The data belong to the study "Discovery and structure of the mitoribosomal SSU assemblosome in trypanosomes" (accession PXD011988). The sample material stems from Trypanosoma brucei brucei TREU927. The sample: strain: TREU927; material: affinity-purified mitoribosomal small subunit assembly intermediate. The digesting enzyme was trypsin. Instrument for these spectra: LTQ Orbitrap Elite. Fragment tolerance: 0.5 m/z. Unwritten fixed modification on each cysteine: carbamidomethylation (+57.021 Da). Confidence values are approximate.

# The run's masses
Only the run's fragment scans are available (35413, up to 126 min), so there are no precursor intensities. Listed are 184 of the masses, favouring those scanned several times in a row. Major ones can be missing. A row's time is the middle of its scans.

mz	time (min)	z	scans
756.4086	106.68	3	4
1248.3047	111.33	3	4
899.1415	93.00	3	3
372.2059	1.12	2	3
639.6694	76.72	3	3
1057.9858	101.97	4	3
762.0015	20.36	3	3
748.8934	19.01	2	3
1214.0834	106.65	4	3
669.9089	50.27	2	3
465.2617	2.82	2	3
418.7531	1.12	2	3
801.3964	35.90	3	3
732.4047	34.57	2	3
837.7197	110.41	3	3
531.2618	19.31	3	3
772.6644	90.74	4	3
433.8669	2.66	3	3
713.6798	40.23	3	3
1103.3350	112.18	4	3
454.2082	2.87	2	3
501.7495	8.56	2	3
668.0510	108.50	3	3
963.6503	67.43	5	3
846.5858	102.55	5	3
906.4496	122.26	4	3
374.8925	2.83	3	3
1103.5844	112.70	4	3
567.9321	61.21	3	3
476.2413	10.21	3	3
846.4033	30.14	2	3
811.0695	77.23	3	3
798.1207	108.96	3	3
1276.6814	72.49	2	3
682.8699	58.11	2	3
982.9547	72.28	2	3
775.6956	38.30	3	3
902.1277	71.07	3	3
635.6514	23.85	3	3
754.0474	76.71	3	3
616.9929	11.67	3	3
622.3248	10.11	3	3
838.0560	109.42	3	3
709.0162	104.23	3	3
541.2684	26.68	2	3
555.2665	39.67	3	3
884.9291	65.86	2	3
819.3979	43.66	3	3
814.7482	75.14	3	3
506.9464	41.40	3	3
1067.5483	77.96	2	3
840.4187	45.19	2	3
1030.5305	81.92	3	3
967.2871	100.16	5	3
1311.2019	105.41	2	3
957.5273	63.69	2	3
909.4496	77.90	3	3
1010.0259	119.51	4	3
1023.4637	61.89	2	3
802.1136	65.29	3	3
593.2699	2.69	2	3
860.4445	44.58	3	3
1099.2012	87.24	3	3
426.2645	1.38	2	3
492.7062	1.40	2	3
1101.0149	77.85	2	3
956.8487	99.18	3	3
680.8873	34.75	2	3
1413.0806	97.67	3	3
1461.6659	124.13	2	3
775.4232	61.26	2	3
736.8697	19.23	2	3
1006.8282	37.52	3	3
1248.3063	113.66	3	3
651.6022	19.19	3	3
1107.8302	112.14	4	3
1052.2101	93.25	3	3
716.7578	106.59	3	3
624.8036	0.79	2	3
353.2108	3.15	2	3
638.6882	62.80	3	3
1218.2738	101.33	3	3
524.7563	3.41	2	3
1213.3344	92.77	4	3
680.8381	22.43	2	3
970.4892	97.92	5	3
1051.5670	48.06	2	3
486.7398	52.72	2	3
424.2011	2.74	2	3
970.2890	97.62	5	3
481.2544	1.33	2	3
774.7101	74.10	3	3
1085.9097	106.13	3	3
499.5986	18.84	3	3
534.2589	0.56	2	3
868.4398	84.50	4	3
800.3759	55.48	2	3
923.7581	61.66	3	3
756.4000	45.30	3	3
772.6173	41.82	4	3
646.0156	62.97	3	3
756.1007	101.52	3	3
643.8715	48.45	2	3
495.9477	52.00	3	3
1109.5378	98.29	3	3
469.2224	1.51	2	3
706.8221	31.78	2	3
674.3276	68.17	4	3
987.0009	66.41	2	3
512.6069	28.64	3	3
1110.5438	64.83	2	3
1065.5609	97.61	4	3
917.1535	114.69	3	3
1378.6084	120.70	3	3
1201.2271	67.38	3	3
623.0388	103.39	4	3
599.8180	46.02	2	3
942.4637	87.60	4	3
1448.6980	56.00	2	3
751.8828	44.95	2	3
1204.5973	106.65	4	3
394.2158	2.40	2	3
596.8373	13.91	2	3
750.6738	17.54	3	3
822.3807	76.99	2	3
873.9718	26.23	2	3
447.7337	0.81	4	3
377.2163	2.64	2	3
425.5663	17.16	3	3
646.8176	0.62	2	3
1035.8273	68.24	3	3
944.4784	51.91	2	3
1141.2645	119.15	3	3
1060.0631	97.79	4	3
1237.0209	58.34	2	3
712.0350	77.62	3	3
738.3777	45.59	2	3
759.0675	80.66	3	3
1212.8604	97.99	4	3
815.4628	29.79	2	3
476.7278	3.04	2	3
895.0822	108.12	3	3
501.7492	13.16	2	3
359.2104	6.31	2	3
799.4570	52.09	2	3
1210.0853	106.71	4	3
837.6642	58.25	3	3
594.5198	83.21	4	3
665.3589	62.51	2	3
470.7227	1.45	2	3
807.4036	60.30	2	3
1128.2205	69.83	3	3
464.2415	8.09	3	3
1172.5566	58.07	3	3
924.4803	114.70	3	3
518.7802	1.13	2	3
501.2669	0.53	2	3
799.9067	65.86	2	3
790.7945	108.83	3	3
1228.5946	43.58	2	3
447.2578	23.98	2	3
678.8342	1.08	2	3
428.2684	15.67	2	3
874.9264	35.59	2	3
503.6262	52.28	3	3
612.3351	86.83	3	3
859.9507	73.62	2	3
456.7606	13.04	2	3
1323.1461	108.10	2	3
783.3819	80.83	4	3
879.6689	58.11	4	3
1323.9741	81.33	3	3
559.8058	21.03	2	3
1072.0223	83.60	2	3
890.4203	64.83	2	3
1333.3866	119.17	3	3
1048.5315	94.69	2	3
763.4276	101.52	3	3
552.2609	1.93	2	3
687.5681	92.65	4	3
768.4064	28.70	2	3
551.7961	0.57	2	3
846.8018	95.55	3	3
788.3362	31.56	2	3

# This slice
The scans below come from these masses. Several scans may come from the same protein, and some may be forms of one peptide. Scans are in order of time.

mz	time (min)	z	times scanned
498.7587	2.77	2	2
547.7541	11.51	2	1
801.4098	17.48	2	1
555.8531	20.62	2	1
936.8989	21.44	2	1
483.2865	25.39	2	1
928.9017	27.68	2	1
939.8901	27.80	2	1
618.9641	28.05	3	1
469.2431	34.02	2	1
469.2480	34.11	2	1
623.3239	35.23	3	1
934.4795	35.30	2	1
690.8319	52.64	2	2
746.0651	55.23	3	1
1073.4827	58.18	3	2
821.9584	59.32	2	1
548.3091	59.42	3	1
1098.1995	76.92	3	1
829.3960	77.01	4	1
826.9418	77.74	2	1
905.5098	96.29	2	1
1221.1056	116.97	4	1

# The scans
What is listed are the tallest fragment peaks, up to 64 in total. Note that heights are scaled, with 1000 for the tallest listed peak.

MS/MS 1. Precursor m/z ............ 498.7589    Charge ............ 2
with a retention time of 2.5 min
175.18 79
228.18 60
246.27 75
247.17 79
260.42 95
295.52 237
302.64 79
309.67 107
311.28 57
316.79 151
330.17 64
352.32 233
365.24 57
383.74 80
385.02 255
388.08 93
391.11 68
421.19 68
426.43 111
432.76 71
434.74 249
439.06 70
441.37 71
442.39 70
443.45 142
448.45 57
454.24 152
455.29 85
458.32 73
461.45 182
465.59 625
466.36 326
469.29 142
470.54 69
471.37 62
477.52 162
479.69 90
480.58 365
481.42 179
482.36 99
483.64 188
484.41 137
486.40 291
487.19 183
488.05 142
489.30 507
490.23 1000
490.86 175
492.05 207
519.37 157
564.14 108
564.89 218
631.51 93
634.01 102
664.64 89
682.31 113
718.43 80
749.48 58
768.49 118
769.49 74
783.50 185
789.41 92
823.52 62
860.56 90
Rank 1: none found

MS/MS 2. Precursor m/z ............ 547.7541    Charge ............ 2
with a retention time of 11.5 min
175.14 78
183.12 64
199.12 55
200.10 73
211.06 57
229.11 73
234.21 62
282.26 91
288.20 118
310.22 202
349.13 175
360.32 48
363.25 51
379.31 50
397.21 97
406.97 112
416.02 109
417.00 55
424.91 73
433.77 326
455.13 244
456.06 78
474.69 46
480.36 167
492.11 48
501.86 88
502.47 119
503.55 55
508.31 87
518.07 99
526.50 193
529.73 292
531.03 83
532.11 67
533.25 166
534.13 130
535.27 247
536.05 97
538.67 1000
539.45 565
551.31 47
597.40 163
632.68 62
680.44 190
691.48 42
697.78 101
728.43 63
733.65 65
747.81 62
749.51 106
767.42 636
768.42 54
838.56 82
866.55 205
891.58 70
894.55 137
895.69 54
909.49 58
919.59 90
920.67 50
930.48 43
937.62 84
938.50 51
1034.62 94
Rank 1: EVVSEAMDSK
Confidence: 0.99
From: Ubiquinone biosynthesis protein (Tb07.5F10.890, Q57UL9)
Peak assignments: 234.21 [y2] | 480.36 [y4] | 551.31 [y5] | 680.44 [y6] | 767.42 [y7] | 866.55 [y8] | 433.77 [y8^2] | 229.11 [b2] | 310.22 [b3-H2O] | 597.40 [b6-H2O] | 728.43 [b7-H2O] | 930.48 [b9-H2O] | 538.67 [precursor-H2O^2] | 768.42 [y7 iso1]

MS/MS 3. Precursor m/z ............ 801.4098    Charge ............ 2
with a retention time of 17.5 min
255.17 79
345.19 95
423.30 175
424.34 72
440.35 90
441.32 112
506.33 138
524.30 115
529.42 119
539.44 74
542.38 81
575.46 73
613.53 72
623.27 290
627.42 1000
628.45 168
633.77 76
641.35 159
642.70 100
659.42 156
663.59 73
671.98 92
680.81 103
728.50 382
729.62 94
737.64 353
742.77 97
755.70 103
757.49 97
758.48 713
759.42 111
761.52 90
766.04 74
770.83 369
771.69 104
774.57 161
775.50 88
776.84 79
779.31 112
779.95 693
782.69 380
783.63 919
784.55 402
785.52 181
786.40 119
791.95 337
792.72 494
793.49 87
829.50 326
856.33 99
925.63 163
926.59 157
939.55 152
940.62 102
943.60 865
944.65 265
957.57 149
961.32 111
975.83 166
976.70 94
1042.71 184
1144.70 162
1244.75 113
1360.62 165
Rank 1: EEVTTVNTTPGGAAVR
Confidence: 0.99
From: Uncharacterized protein (Tb11.01.1090, Q383Z7)
Peak assignments: 345.19 [y3] | 627.42 [y7] | 728.50 [y8] | 829.50 [y9] | 943.60 [y10] | 1042.71 [y11] | 1244.75 [y13] | 659.42 [b6] | 663.59 [y14-H2O^2] | 441.32 [b4-H2O] | 542.38 [b5-H2O] | 641.35 [b6-H2O] | 957.57 [b9-H2O] | 792.72 [precursor-H2O^2] | 628.45 [y7 iso1] | 729.62 [y8 iso1] | 944.65 [y10 iso1]

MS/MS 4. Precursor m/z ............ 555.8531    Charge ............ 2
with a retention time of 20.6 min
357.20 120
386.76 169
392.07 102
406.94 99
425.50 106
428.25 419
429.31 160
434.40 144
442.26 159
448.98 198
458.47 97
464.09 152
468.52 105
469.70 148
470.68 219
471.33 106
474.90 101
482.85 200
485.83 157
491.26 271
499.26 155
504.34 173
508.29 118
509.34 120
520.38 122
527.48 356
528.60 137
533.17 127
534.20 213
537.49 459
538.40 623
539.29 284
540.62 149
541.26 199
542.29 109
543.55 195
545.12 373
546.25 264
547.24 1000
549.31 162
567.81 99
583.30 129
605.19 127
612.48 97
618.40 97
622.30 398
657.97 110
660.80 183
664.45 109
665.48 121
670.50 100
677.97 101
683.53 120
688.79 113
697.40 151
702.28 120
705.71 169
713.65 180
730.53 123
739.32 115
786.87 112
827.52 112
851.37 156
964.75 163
Rank 1: VKALREGPLK
Confidence: 0.65
From: ER membrane protein complex subunit 3 (Tb10.70.2450, Q38BC5), if the peptide is right
Peak assignments: 357.20 [y3] | 406.94 [y7^2] | 697.40 [b6] | 851.37 [b8] | 547.24 [precursor-H2O^2]

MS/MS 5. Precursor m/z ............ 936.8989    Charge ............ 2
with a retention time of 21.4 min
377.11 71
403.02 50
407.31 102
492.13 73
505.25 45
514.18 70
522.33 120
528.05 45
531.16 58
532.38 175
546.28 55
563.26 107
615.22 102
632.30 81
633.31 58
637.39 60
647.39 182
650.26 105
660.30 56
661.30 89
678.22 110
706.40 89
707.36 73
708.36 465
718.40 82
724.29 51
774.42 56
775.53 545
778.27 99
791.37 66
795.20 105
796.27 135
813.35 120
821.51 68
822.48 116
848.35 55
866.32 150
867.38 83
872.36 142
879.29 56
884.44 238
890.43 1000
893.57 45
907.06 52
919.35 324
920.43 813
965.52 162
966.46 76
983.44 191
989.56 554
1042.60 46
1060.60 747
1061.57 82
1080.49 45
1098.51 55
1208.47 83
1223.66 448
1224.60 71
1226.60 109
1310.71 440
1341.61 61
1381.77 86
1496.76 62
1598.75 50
Rank 1: DNM[Oxidation]DASYAVDGADGTVQK
Confidence: 0.99
From: Large ribosomal subunit protein uL4m (Tb11.02.3810, Q385G8)
Peak assignments: 532.38 [y5] | 647.39 [y6] | 718.40 [y7] | 775.53 [y8] | 890.43 [y9] | 989.56 [y10] | 1060.60 [y11] | 1223.66 [y12] | 1310.71 [y13] | 1381.77 [y14] | 1496.76 [y15] | 822.48 [y16^2] | 377.11 [b3] | 492.13 [b4] | 563.26 [b5] | 650.26 [b6] | 813.35 [b7] | 884.44 [b8] | 983.44 [b9] | 1098.51 [b10] | 1226.60 [b12] | 1341.61 [b13] | 1598.75 [b16] | 1042.60 [y11-H2O] | 546.28 [b5-NH3] | 632.30 [b6-H2O] | 795.20 [b7-H2O] | 796.27 [b7-NH3] | 866.32 [b8-H2O] | 965.52 [b9-H2O] | 1080.49 [b10-H2O] | 1208.47 [b12-H2O] | 1061.57 [y11 iso1] | 1224.60 [y12 iso1]

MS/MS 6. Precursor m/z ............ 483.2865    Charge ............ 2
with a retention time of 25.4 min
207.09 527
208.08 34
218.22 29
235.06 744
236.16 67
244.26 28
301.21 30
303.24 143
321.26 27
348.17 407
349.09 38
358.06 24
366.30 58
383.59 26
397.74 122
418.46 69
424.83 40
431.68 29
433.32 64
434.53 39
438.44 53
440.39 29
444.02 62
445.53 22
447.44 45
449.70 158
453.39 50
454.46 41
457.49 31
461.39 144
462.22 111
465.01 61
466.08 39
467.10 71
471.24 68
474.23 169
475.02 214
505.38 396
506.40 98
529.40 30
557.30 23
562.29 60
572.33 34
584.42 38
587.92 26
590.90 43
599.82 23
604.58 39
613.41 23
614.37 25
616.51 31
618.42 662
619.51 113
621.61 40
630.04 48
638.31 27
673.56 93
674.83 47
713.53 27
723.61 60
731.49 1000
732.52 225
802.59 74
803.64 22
Rank 1: YAILSTVAK
Confidence: 0.99
From: Ubiquinone biosynthesis protein (Tb07.5F10.890, Q57UL9)
Peak assignments: 218.22 [y2] | 505.38 [y5] | 618.42 [y6] | 731.49 [y7] | 802.59 [y8] | 235.06 [b2] | 348.17 [b3] | 461.39 [b4] | 713.53 [y7-H2O] | 207.09 [a2] | 474.23 [precursor-H2O^2] | 506.40 [y5 iso1] | 619.51 [y6 iso1] | 732.52 [y7 iso1] | 803.64 [y8 iso1]

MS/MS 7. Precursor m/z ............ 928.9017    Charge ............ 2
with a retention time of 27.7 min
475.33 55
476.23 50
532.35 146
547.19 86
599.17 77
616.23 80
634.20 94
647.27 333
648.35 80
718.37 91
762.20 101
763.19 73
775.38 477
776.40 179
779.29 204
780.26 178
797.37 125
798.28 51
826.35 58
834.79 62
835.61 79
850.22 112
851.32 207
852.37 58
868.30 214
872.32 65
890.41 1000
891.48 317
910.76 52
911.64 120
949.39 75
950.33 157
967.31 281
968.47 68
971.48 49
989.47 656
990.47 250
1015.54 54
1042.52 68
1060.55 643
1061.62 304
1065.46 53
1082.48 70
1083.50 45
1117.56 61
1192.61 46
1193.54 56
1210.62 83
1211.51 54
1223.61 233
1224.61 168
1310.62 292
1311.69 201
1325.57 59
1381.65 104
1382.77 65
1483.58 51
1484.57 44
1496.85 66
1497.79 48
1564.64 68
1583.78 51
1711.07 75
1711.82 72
Against scan 5, this peptide measures about 15.99 Da lighter. The peaks in common include scan 5's y7, y8, y9, y10, y11, y12, y13 and y14. Shifted by that mass: that scan's b5 to 547.19, b6 to 634.20, b7 to 797.37, b8 to 868.30, b9 to 967.31.
Rank 1: DNMDASYAVDGADGTVQK
Confidence: 0.99
From: Large ribosomal subunit protein uL4m (Tb11.02.3810, Q385G8)
Peak assignments: 475.33 [y4] | 532.35 [y5] | 647.27 [y6] | 718.37 [y7] | 775.38 [y8] | 890.41 [y9] | 989.47 [y10] | 1060.55 [y11] | 1223.61 [y12] | 1310.62 [y13] | 1381.65 [y14] | 547.19 [b5] | 634.20 [b6] | 797.37 [b7] | 868.30 [b8] | 967.31 [b9] | 1082.48 [b10] | 1210.62 [b12] | 1325.57 [b13] | 1483.58 [b15] | 872.32 [y9-H2O] | 971.48 [y10-H2O] | 1042.52 [y11-H2O] | 616.23 [b6-H2O] | 779.29 [b7-H2O] | 850.22 [b8-H2O] | 851.32 [b8-NH3] | 949.39 [b9-H2O] | 950.33 [b9-NH3] | 1065.46 [b10-NH3] | 1193.54 [b12-NH3] | 1564.64 [b16-H2O] | 648.35 [y6 iso1] | 776.40 [y8 iso1] | 798.28 [b7 iso1] | 852.37 [b8-NH3 iso1] | 891.48 [y9 iso1] | 968.47 [b9 iso1] | 990.47 [y10 iso1] | 1061.62 [y11 iso1] | 1083.50 [b10 iso1] | 1211.51 [b12 iso1] | 1224.61 [y12 iso1] | 1311.69 [y13 iso1] | 1382.77 [y14 iso1] | 1484.57 [b15 iso1]

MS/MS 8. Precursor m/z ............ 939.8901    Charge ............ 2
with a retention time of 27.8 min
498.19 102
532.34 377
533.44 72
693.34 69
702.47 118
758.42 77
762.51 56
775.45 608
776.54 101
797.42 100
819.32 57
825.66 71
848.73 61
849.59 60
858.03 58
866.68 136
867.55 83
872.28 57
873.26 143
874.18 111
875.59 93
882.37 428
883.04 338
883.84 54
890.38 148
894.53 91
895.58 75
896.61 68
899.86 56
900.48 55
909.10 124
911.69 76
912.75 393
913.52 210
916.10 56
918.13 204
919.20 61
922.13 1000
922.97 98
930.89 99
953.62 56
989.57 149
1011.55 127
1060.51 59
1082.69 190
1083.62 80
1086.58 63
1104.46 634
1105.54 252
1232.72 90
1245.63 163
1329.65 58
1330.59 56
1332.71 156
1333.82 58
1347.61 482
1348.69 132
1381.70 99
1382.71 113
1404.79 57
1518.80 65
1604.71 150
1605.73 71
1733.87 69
Relative to scan 7, the neutral mass is about 21.98 Da heavier. Recurring here: that scan's b7, y5 and y8. Shifted by that mass: scan 7's b10 to 1104.46, b13 to 1347.61, y10 to 1011.55, y11 to 1082.69, y12 to 1245.63.
Rank 1: DNMDASYAVDGADGTVQK with a sodium ion in place of a proton (+21.982 Da) (unlocalised)
Confidence: 0.90
From: Large ribosomal subunit protein uL4m (Tb11.02.3810, Q385G8)
Peak assignments: 532.34 [y5] | 775.45 [y8] | 1011.55 [y10] | 1082.69 [y11] | 1245.63 [y12] | 1332.71 [y13] | 702.47 [y14^2] | 1518.80 [y15] | 825.66 [y16^2] | 882.37 [y17^2] | 797.42 [b7] | 1104.46 [b10] | 1347.61 [b13] | 1604.71 [b16] | 758.42 [y8-NH3] | 894.53 [y9-H2O] | 1086.58 [b10-H2O] | 1329.65 [b13-H2O] | 930.89 [precursor-H2O^2] | 533.44 [y5 iso1] | 776.54 [y8 iso1] | 1083.62 [y11 iso1] | 1105.54 [b10 iso1] | 1333.82 [y13 iso1] | 1348.69 [b13 iso1] | 1605.73 [b16 iso1]

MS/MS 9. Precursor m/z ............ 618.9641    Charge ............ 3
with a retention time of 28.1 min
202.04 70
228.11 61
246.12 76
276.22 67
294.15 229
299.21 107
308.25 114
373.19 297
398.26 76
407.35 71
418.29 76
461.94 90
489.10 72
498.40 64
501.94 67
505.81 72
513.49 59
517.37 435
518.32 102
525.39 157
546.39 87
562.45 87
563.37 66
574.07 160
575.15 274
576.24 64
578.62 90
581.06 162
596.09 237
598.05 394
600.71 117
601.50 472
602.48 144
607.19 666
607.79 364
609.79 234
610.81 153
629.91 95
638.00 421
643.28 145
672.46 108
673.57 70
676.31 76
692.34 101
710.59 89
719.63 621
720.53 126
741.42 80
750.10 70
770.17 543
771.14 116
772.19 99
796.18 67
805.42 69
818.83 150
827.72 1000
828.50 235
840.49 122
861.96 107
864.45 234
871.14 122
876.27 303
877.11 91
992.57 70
Rank 1: NSDTYQLGCYKPPGVR
Confidence: 0.99
From: Ubiquinone biosynthesis protein (Tb07.5F10.890, Q57UL9)
Peak assignments: 525.39 [y5] | 489.10 [y8^2] | 517.37 [y9^2] | 574.07 [y10^2] | 638.00 [y11^2] | 719.63 [y12^2] | 770.17 [y13^2] | 827.72 [y14^2] | 871.14 [y15^2] | 202.04 [b2] | 418.29 [b4] | 601.50 [b10^2] | 692.34 [b6-NH3] | 805.42 [b7-NH3] | 581.06 [b5 or y15^3]

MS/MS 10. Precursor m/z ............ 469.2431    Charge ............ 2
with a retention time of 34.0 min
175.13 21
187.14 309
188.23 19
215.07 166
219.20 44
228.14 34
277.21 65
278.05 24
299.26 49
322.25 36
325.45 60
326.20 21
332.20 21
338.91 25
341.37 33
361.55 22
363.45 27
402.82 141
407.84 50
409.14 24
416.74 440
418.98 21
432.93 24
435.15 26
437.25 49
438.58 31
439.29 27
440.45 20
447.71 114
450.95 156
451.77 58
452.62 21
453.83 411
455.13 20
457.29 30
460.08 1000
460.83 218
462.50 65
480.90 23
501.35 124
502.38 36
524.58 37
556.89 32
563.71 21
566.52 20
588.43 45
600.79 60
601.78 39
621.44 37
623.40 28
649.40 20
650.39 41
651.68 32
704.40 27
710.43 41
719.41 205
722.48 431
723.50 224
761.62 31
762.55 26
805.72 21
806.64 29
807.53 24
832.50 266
Rank 1: KVSWSMLS
Confidence: 0.99
From: Large ribosomal subunit protein uL4m (Tb11.02.3810, Q385G8)
Peak assignments: 219.20 [y2] | 437.25 [y4] | 623.40 [y5] | 710.43 [y6] | 228.14 [b2] | 501.35 [b4] | 588.43 [b5] | 719.41 [b6] | 832.50 [b7] | 416.74 [b7^2] | 332.20 [y3-H2O] | 460.08 [precursor-H2O^2] | 502.38 [b4 iso1]

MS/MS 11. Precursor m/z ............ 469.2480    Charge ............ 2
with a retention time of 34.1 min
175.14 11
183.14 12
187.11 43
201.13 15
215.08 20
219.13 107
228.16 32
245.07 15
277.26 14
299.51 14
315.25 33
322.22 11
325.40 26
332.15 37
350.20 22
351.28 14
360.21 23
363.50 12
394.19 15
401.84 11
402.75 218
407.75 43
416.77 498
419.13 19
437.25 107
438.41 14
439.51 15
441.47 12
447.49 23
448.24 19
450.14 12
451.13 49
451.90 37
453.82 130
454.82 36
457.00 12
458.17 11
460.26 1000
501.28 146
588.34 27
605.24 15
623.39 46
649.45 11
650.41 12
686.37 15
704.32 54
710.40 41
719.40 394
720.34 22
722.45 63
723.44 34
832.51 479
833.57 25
The same precursor as scan 10 and at about the same time. Recurring here: scan 10's b5, b6, b7, b7^2, y2, y4, y5 and y6.
Rank 1: KVSWSMLS
Confidence: 0.90
From: Large ribosomal subunit protein uL4m (Tb11.02.3810, Q385G8)
Peak assignments: 219.13 [y2] | 350.20 [y3] | 437.25 [y4] | 623.39 [y5] | 710.40 [y6] | 228.16 [b2] | 315.25 [b3] | 501.28 [b4] | 588.34 [b5] | 719.40 [b6] | 360.21 [b6^2] | 832.51 [b7] | 416.77 [b7^2] | 332.15 [y3-H2O] | 460.26 [precursor-H2O^2] | 438.41 [y4 iso1] | 720.34 [b6 iso1] | 833.57 [b7 iso1]

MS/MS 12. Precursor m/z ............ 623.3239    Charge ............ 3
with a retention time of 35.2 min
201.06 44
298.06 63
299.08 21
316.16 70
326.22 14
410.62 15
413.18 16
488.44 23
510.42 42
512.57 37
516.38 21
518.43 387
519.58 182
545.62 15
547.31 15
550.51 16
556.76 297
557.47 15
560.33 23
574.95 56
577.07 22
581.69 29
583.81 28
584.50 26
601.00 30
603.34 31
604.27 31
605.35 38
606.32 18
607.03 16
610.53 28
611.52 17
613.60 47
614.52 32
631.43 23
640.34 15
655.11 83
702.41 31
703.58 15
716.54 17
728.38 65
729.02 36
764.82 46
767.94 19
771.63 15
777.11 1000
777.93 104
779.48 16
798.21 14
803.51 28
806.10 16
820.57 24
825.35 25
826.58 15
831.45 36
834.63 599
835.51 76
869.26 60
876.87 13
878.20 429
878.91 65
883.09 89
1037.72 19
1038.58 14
Rank 1: ISDPFAAEPHSIGVSGGVK
Confidence: 0.99
From: Ubiquinone biosynthesis protein (Tb07.5F10.890, Q57UL9)
Peak assignments: 603.34 [y7] | 803.51 [y9] | 583.81 [y12^2] | 655.11 [y14^2] | 728.38 [y15^2] | 777.11 [y16^2] | 518.43 [y16^3] | 834.63 [y17^2] | 556.76 [y17^3] | 878.20 [y18^2] | 201.06 [b2] | 316.16 [b3] | 560.33 [b5] | 631.43 [b6] | 831.45 [b8] | 577.07 [b11^2] | 298.06 [b3-H2O]

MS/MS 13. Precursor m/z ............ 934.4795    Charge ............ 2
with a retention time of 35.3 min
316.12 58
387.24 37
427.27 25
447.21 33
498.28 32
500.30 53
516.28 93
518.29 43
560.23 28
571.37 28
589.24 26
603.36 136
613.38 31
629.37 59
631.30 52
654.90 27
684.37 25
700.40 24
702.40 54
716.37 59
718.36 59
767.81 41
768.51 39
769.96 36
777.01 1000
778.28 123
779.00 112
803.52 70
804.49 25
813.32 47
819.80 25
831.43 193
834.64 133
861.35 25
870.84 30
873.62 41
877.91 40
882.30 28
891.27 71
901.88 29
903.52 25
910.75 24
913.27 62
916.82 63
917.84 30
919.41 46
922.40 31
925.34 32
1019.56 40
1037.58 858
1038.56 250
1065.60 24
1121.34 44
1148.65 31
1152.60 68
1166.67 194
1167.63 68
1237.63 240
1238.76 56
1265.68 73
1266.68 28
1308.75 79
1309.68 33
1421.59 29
The same neutral mass as scan 12, at another charge and at about the same time. The peaks in common include that scan's b3, b5, b6, b8, y7, y14^2, y16^2 and y17^2.
Rank 1: ISDPFAAEPHSIGVSGGVK
Confidence: 0.99
From: Ubiquinone biosynthesis protein (Tb07.5F10.890, Q57UL9)
Peak assignments: 447.21 [y5] | 603.36 [y7] | 716.37 [y8] | 1037.58 [y11] | 1166.67 [y12] | 1237.63 [y13] | 1308.75 [y14] | 654.90 [y14^2] | 777.01 [y16^2] | 834.64 [y17^2] | 316.12 [b3] | 560.23 [b5] | 631.30 [b6] | 702.40 [b7] | 831.43 [b8] | 1065.60 [b10] | 1152.60 [b11] | 1265.68 [b12] | 1019.56 [y11-H2O] | 1148.65 [y12-H2O] | 613.38 [b6-H2O] | 684.37 [b7-H2O] | 1038.56 [y11 iso1] | 1167.63 [y12 iso1] | 1238.76 [y13 iso1] | 1266.68 [b12 iso1] | 1309.68 [y14 iso1]

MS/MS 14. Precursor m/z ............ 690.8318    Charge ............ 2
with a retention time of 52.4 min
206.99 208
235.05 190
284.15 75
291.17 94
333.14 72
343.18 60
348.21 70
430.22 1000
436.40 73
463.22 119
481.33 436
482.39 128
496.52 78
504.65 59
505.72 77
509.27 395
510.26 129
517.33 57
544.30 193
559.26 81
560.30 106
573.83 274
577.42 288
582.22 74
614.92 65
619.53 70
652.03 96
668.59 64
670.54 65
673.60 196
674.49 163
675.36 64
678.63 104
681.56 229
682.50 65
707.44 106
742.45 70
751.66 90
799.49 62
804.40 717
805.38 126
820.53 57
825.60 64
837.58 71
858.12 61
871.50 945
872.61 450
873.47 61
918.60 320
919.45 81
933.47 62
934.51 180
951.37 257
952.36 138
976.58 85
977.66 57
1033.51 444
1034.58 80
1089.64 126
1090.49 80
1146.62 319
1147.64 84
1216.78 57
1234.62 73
Rank 1: SFIDNPYNPWK
Confidence: 0.99
From: Large ribosomal subunit protein uL4m (Tb11.02.3810, Q385G8)
Peak assignments: 333.14 [y2] | 430.22 [y3] | 544.30 [y4] | 707.44 [y5] | 804.40 [y6] | 918.60 [y7] | 1033.51 [y8] | 517.33 [y8^2] | 1146.62 [y9] | 573.83 [y9^2] | 235.05 [b2] | 348.21 [b3] | 463.22 [b4] | 577.42 [b5] | 837.58 [b7] | 951.37 [b8] | 1234.62 [b10] | 559.26 [b5-H2O] | 560.30 [b5-NH3] | 820.53 [b7-NH3] | 933.47 [b8-H2O] | 934.51 [b8-NH3] | 206.99 [a2] | 805.38 [y6 iso1] | 919.45 [y7 iso1] | 952.36 [b8 iso1] | 1034.58 [y8 iso1] | 1147.64 [y9 iso1]

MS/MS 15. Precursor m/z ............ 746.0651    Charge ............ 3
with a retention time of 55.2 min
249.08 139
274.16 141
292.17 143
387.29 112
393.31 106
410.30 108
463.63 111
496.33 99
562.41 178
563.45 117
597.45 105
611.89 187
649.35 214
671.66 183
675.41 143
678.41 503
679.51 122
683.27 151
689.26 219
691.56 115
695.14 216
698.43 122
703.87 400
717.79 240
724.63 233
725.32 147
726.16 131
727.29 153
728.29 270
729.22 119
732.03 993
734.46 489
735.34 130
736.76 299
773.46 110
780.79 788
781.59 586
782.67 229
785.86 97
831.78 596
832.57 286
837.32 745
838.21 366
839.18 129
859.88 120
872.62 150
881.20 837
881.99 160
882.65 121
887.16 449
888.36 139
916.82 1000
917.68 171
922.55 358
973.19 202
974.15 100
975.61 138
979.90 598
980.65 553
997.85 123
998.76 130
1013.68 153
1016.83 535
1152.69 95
Rank 1: GFSIAVVEHIVASSNQTAHLR
Confidence: 0.99
From: Ubiquinone biosynthesis protein (Tb07.5F10.890, Q57UL9)
Peak assignments: 496.33 [y4] | 597.45 [y5] | 725.32 [y6] | 1013.68 [y9] | 717.79 [y13^2] | 831.78 [y15^2] | 881.20 [y16^2] | 916.82 [y17^2] | 973.19 [y18^2] | 1016.83 [y19^2] | 678.41 [y19^3] | 727.29 [y20^3] | 292.17 [b3] | 1152.69 [b11] | 274.16 [b3-H2O] | 387.29 [b4-H2O] | 922.55 [b9-H2O] | 649.35 [y12^2 or y18^3]

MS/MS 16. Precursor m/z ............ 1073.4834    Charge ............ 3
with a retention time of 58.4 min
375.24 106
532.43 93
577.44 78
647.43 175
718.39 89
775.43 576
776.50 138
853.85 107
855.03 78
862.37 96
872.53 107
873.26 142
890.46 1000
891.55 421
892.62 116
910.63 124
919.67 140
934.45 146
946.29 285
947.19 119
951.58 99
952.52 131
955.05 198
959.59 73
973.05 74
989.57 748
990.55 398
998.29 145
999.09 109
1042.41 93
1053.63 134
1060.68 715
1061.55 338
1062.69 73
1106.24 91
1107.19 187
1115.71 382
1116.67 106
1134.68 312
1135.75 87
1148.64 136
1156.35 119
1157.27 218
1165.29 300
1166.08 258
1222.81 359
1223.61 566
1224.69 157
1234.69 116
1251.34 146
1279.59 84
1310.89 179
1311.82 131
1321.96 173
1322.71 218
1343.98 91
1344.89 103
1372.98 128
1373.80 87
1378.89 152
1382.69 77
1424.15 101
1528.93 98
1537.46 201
Against scan 7, the neutral mass is about 1361.64 Da heavier. Shared peaks include scan 7's y5, y6, y7, y8, y9, y10, y11 and y12.
Rank 1: SFIDNPYNPWKDNMDASYAVDGADGTVQK
Confidence: 0.99
From: Large ribosomal subunit protein uL4m (Tb11.02.3810, Q385G8)
Peak assignments: 532.43 [y5] | 647.43 [y6] | 718.39 [y7] | 775.43 [y8] | 890.46 [y9] | 989.57 [y10] | 1060.68 [y11] | 1223.61 [y12] | 1134.68 [y21^2] | 1321.96 [y24^2] | 1378.89 [y25^2] | 577.44 [b5] | 951.58 [b8] | 1234.69 [b10] | 955.05 [b16^2] | 1115.71 [b19^2] | 1165.29 [b20^2] | 1222.81 [b21^2] | 1251.34 [b22^2] | 1372.98 [b25^2] | 872.53 [y9-H2O] | 934.45 [b8-NH3] | 910.63 [b15-H2O^2] | 862.37 [b14^2 or y17-H2O^2] | 919.67 [b15^2 or y25^3] | 776.50 [y8 iso1] | 891.55 [y9 iso1] | 990.55 [y10 iso1] | 1061.55 [y11 iso1] | 1224.69 [y12 iso1]

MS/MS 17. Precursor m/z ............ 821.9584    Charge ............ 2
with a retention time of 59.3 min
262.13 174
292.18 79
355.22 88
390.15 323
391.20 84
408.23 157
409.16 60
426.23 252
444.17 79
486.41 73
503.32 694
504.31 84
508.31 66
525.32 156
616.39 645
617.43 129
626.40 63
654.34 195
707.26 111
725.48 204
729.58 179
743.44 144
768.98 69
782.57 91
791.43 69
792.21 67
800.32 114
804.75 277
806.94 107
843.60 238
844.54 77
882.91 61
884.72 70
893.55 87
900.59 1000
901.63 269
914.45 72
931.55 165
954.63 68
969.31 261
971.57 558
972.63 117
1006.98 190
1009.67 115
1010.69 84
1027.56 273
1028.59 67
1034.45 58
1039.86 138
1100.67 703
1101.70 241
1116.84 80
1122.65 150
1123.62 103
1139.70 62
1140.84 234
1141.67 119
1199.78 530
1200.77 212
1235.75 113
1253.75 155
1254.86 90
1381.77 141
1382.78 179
Rank 1: SLGSVVEAGNILLQSR
Confidence: 0.99
From: Ubiquinone biosynthesis protein (Tb07.5F10.890, Q57UL9)
Peak assignments: 262.13 [y2] | 390.15 [y3] | 503.32 [y4] | 616.39 [y5] | 729.58 [y6] | 843.60 [y7] | 900.59 [y8] | 971.57 [y9] | 1100.67 [y10] | 1199.78 [y11] | 444.17 [b5] | 743.44 [b8] | 800.32 [b9] | 914.45 [b10] | 1027.56 [b11] | 1253.75 [b13] | 1381.77 [b14] | 954.63 [y9-NH3] | 426.23 [b5-H2O] | 525.32 [b6-H2O] | 654.34 [b7-H2O] | 725.48 [b8-H2O] | 1122.65 [b12-H2O] | 1235.75 [b13-H2O] | 391.20 [y3 iso1] | 504.31 [y4 iso1] | 617.43 [y5 iso1] | 844.54 [y7 iso1] | 901.63 [y8 iso1] | 972.63 [y9 iso1] | 1028.59 [b11 iso1] | 1101.70 [y10 iso1] | 1200.77 [y11 iso1] | 1254.86 [b13 iso1]

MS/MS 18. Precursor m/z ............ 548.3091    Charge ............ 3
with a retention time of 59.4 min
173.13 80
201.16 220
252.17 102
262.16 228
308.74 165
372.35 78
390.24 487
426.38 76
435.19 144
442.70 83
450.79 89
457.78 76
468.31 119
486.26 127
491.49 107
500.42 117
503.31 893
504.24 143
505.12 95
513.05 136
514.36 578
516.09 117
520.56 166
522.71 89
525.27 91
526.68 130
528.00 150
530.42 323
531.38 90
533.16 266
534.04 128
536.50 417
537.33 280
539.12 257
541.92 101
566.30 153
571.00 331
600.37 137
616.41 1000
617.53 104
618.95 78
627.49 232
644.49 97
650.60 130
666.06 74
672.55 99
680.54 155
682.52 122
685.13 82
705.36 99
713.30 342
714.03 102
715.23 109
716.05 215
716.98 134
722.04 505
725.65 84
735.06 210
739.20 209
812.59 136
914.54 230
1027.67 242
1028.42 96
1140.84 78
Same neutral mass as scan 17, at another charge and at about the same time. Recurring here: that scan's b10, b11, y2, y3, y4 and y5.
Rank 1: SLGSVVEAGNILLQSR
Confidence: 0.99
From: Ubiquinone biosynthesis protein (Tb07.5F10.890, Q57UL9)
Peak assignments: 262.16 [y2] | 390.24 [y3] | 503.31 [y4] | 252.17 [y4^2] | 616.41 [y5] | 308.74 [y5^2] | 450.79 [y8^2] | 600.37 [y11^2] | 722.04 [y14^2] | 201.16 [b2] | 914.54 [b10] | 457.78 [b10^2] | 1027.67 [b11] | 514.36 [b11^2] | 1140.84 [b12] | 571.00 [b12^2] | 627.49 [b13^2] | 735.06 [b15^2] | 426.38 [b5-H2O] | 525.27 [b6-H2O] | 682.52 [b14-H2O^2] | 173.13 [a2] | 486.26 [y4-NH3 or y9^2] | 504.24 [y4 iso1] | 617.53 [y5 iso1]

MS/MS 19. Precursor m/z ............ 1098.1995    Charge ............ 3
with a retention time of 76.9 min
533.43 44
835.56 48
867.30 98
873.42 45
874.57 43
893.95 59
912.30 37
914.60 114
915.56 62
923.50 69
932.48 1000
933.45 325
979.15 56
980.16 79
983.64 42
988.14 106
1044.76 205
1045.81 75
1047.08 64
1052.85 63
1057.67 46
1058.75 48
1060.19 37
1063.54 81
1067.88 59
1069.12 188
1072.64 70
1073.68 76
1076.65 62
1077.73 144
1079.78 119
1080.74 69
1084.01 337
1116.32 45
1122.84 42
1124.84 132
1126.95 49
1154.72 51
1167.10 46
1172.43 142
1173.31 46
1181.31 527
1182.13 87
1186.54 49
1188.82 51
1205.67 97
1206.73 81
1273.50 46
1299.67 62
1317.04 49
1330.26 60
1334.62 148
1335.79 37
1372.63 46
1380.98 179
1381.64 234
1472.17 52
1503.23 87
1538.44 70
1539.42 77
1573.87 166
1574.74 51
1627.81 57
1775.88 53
Rank 1: FSALLPYCEHWAEAVALECLPSNTPFAAK
Confidence: 0.90
From: Ubiquinone biosynthesis protein (Tb07.5F10.890, Q57UL9)
Peak assignments: 533.43 [y5] | 835.56 [y8] | 932.48 [y9] | 1205.67 [y11] | 1334.62 [y12] | 1381.64 [y24^2] | 923.50 [b16^2] | 980.16 [b17^2] | 1044.76 [b18^2] | 1124.84 [b19^2] | 1181.31 [b20^2] | 1330.26 [b23^2] | 1538.44 [b27^2] | 1063.54 [b9-H2O] | 914.60 [b16-H2O^2 or y9-H2O] | 933.45 [y9 iso1] | 1206.73 [y11 iso1] | 1335.79 [y12 iso1]

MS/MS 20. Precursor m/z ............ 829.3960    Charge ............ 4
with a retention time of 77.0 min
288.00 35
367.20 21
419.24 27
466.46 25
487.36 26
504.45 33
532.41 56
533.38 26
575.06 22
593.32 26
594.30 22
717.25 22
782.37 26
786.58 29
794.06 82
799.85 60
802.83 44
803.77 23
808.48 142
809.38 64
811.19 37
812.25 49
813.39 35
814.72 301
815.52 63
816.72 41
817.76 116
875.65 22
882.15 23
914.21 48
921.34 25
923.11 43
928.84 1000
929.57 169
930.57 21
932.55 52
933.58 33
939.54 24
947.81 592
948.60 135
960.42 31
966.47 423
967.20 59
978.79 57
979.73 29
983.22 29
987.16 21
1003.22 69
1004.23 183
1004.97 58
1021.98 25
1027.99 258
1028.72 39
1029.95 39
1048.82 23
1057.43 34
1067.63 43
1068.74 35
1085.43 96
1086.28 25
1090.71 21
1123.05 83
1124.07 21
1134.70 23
Rank 1: not identified

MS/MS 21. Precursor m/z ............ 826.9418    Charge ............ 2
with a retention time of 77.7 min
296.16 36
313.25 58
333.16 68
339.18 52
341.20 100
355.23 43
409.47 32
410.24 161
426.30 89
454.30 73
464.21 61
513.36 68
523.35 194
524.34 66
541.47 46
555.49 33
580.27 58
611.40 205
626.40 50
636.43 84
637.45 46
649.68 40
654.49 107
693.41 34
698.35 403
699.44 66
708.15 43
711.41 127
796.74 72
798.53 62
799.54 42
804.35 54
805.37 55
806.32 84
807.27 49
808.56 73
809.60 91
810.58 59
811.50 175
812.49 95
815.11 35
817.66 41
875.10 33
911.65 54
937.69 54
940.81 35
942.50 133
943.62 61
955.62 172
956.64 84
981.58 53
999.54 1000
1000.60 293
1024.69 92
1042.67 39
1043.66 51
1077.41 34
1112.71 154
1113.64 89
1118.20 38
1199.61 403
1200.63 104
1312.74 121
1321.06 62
Rank 1: VGAILSLGMLSFMGEK
Confidence: 0.99
From: Ubiquinone biosynthesis protein (Tb07.5F10.890, Q57UL9)
Peak assignments: 333.16 [y3] | 464.21 [y4] | 611.40 [y5] | 698.35 [y6] | 811.50 [y7] | 942.50 [y8] | 999.54 [y9] | 1112.71 [y10] | 1199.61 [y11] | 1312.74 [y12] | 341.20 [b4] | 454.30 [b5] | 541.47 [b6] | 654.49 [b7] | 711.41 [b8] | 955.62 [b10] | 1042.67 [b11] | 981.58 [y9-H2O] | 523.35 [b6-H2O] | 636.43 [b7-H2O] | 693.41 [b8-H2O] | 937.69 [b10-H2O] | 1024.69 [b11-H2O] | 313.25 [a4] | 426.30 [a5] | 513.36 [a6] | 626.40 [a7] | 699.44 [y6 iso1] | 812.49 [y7 iso1] | 943.62 [y8 iso1] | 956.64 [b10 iso1] | 1000.60 [y9 iso1] | 1113.64 [y10 iso1] | 1200.63 [y11 iso1]

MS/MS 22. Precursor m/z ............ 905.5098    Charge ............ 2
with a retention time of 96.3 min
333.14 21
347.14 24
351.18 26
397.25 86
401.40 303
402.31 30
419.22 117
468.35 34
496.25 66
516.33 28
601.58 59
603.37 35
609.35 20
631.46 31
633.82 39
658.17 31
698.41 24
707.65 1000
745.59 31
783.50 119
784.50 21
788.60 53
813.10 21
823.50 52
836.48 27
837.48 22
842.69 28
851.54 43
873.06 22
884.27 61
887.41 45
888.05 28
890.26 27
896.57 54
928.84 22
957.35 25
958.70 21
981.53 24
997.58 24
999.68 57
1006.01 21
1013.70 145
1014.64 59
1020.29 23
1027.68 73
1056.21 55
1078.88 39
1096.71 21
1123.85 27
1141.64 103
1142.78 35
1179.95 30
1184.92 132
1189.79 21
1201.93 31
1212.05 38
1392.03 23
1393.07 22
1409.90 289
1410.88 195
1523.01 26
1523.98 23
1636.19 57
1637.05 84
Rank 1: LMRNGDPVEQLRLIR
Confidence: 0.40
From: IQ calmodulin-binding protein (Tb05.26K5.730, Q57ZU4), if the peptide is right
Peak assignments: 1123.85 [y9] | 783.50 [y13^2] | 784.50 [b7] | 1523.01 [b13] | 401.40 [y3 or b3] | 1409.90 [y12 or b12] | 1523.98 [b13 iso1]

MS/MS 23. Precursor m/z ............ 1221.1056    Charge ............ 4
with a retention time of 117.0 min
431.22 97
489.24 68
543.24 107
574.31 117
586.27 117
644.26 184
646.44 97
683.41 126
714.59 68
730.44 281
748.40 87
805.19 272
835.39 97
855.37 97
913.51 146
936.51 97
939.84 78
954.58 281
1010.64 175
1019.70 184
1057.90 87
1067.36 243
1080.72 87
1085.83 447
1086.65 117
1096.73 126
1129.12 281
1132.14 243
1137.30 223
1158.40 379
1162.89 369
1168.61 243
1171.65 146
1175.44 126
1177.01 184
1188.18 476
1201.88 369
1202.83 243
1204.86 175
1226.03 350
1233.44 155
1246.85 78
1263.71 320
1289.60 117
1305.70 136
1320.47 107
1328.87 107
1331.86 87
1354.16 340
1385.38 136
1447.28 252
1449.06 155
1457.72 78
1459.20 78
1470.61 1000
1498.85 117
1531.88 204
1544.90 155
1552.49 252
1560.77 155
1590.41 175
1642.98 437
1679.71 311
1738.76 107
Rank 1: unidentified

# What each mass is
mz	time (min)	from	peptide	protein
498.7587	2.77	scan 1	unknown	-
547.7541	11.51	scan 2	EVVSEAMDSK	Tb07.5F10.890
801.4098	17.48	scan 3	EEVTTVNTTPGGAAVR	Uncharacterized protein (Q383Z7)
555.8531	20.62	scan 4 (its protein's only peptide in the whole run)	VKALREGPLK (uncertain)	ER membrane protein complex subunit 3 (Q38BC5), if the peptide is right (rests on one peptide)
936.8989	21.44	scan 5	DNM[Oxidation]DASYAVDGADGTVQK	Large ribosomal subunit protein uL4m (Q385G8)
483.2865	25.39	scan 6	YAILSTVAK	Tb07.5F10.890
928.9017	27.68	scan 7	DNMDASYAVDGADGTVQK	Large ribosomal subunit protein uL4m (Q385G8)
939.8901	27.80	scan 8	DNMDASYAVDGADGTVQK with a sodium ion in place of a proton (+21.982 Da) (unlocalised)	Large ribosomal subunit protein uL4m (Q385G8)
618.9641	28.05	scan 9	NSDTYQLGCYKPPGVR	Tb07.5F10.890
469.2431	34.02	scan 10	KVSWSMLS	Large ribosomal subunit protein uL4m (Q385G8)
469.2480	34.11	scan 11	KVSWSMLS	Large ribosomal subunit protein uL4m (Q385G8)
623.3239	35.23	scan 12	ISDPFAAEPHSIGVSGGVK	Tb07.5F10.890
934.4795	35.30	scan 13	ISDPFAAEPHSIGVSGGVK	Tb07.5F10.890
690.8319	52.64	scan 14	SFIDNPYNPWK	Large ribosomal subunit protein uL4m (Q385G8)
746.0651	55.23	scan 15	GFSIAVVEHIVASSNQTAHLR	Tb07.5F10.890
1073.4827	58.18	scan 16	SFIDNPYNPWKDNMDASYAVDGADGTVQK	Large ribosomal subunit protein uL4m (Q385G8)
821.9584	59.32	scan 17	SLGSVVEAGNILLQSR	Tb07.5F10.890
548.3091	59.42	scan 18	SLGSVVEAGNILLQSR	Tb07.5F10.890
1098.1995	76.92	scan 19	FSALLPYCEHWAEAVALECLPSNTPFAAK	Tb07.5F10.890
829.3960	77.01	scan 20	unknown	-
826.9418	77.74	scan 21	VGAILSLGMLSFMGEK	Tb07.5F10.890
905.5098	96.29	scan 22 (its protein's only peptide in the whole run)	LMRNGDPVEQLRLIR (only a guess)	Tb05.26K5.730, if the peptide is right (rests on one peptide)
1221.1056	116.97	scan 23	unknown	-

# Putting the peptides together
- Scans 2, 6, 9, 12, 13, 15, 17, 18, 19 and 21: 8 peptides of Ubiquinone biosynthesis protein (Tb07.5F10.890, Q57UL9). These scans cover residues 89-109, 117-180, 198-232 and 272-287 of its 306 residues.
- Scans 5, 7, 8, 10, 11, 14 and 16: 4 peptides of Large ribosomal subunit protein uL4m (Tb11.02.3810, Q385G8). These scans cover residues 310-338 and 344-351 of its 351 residues.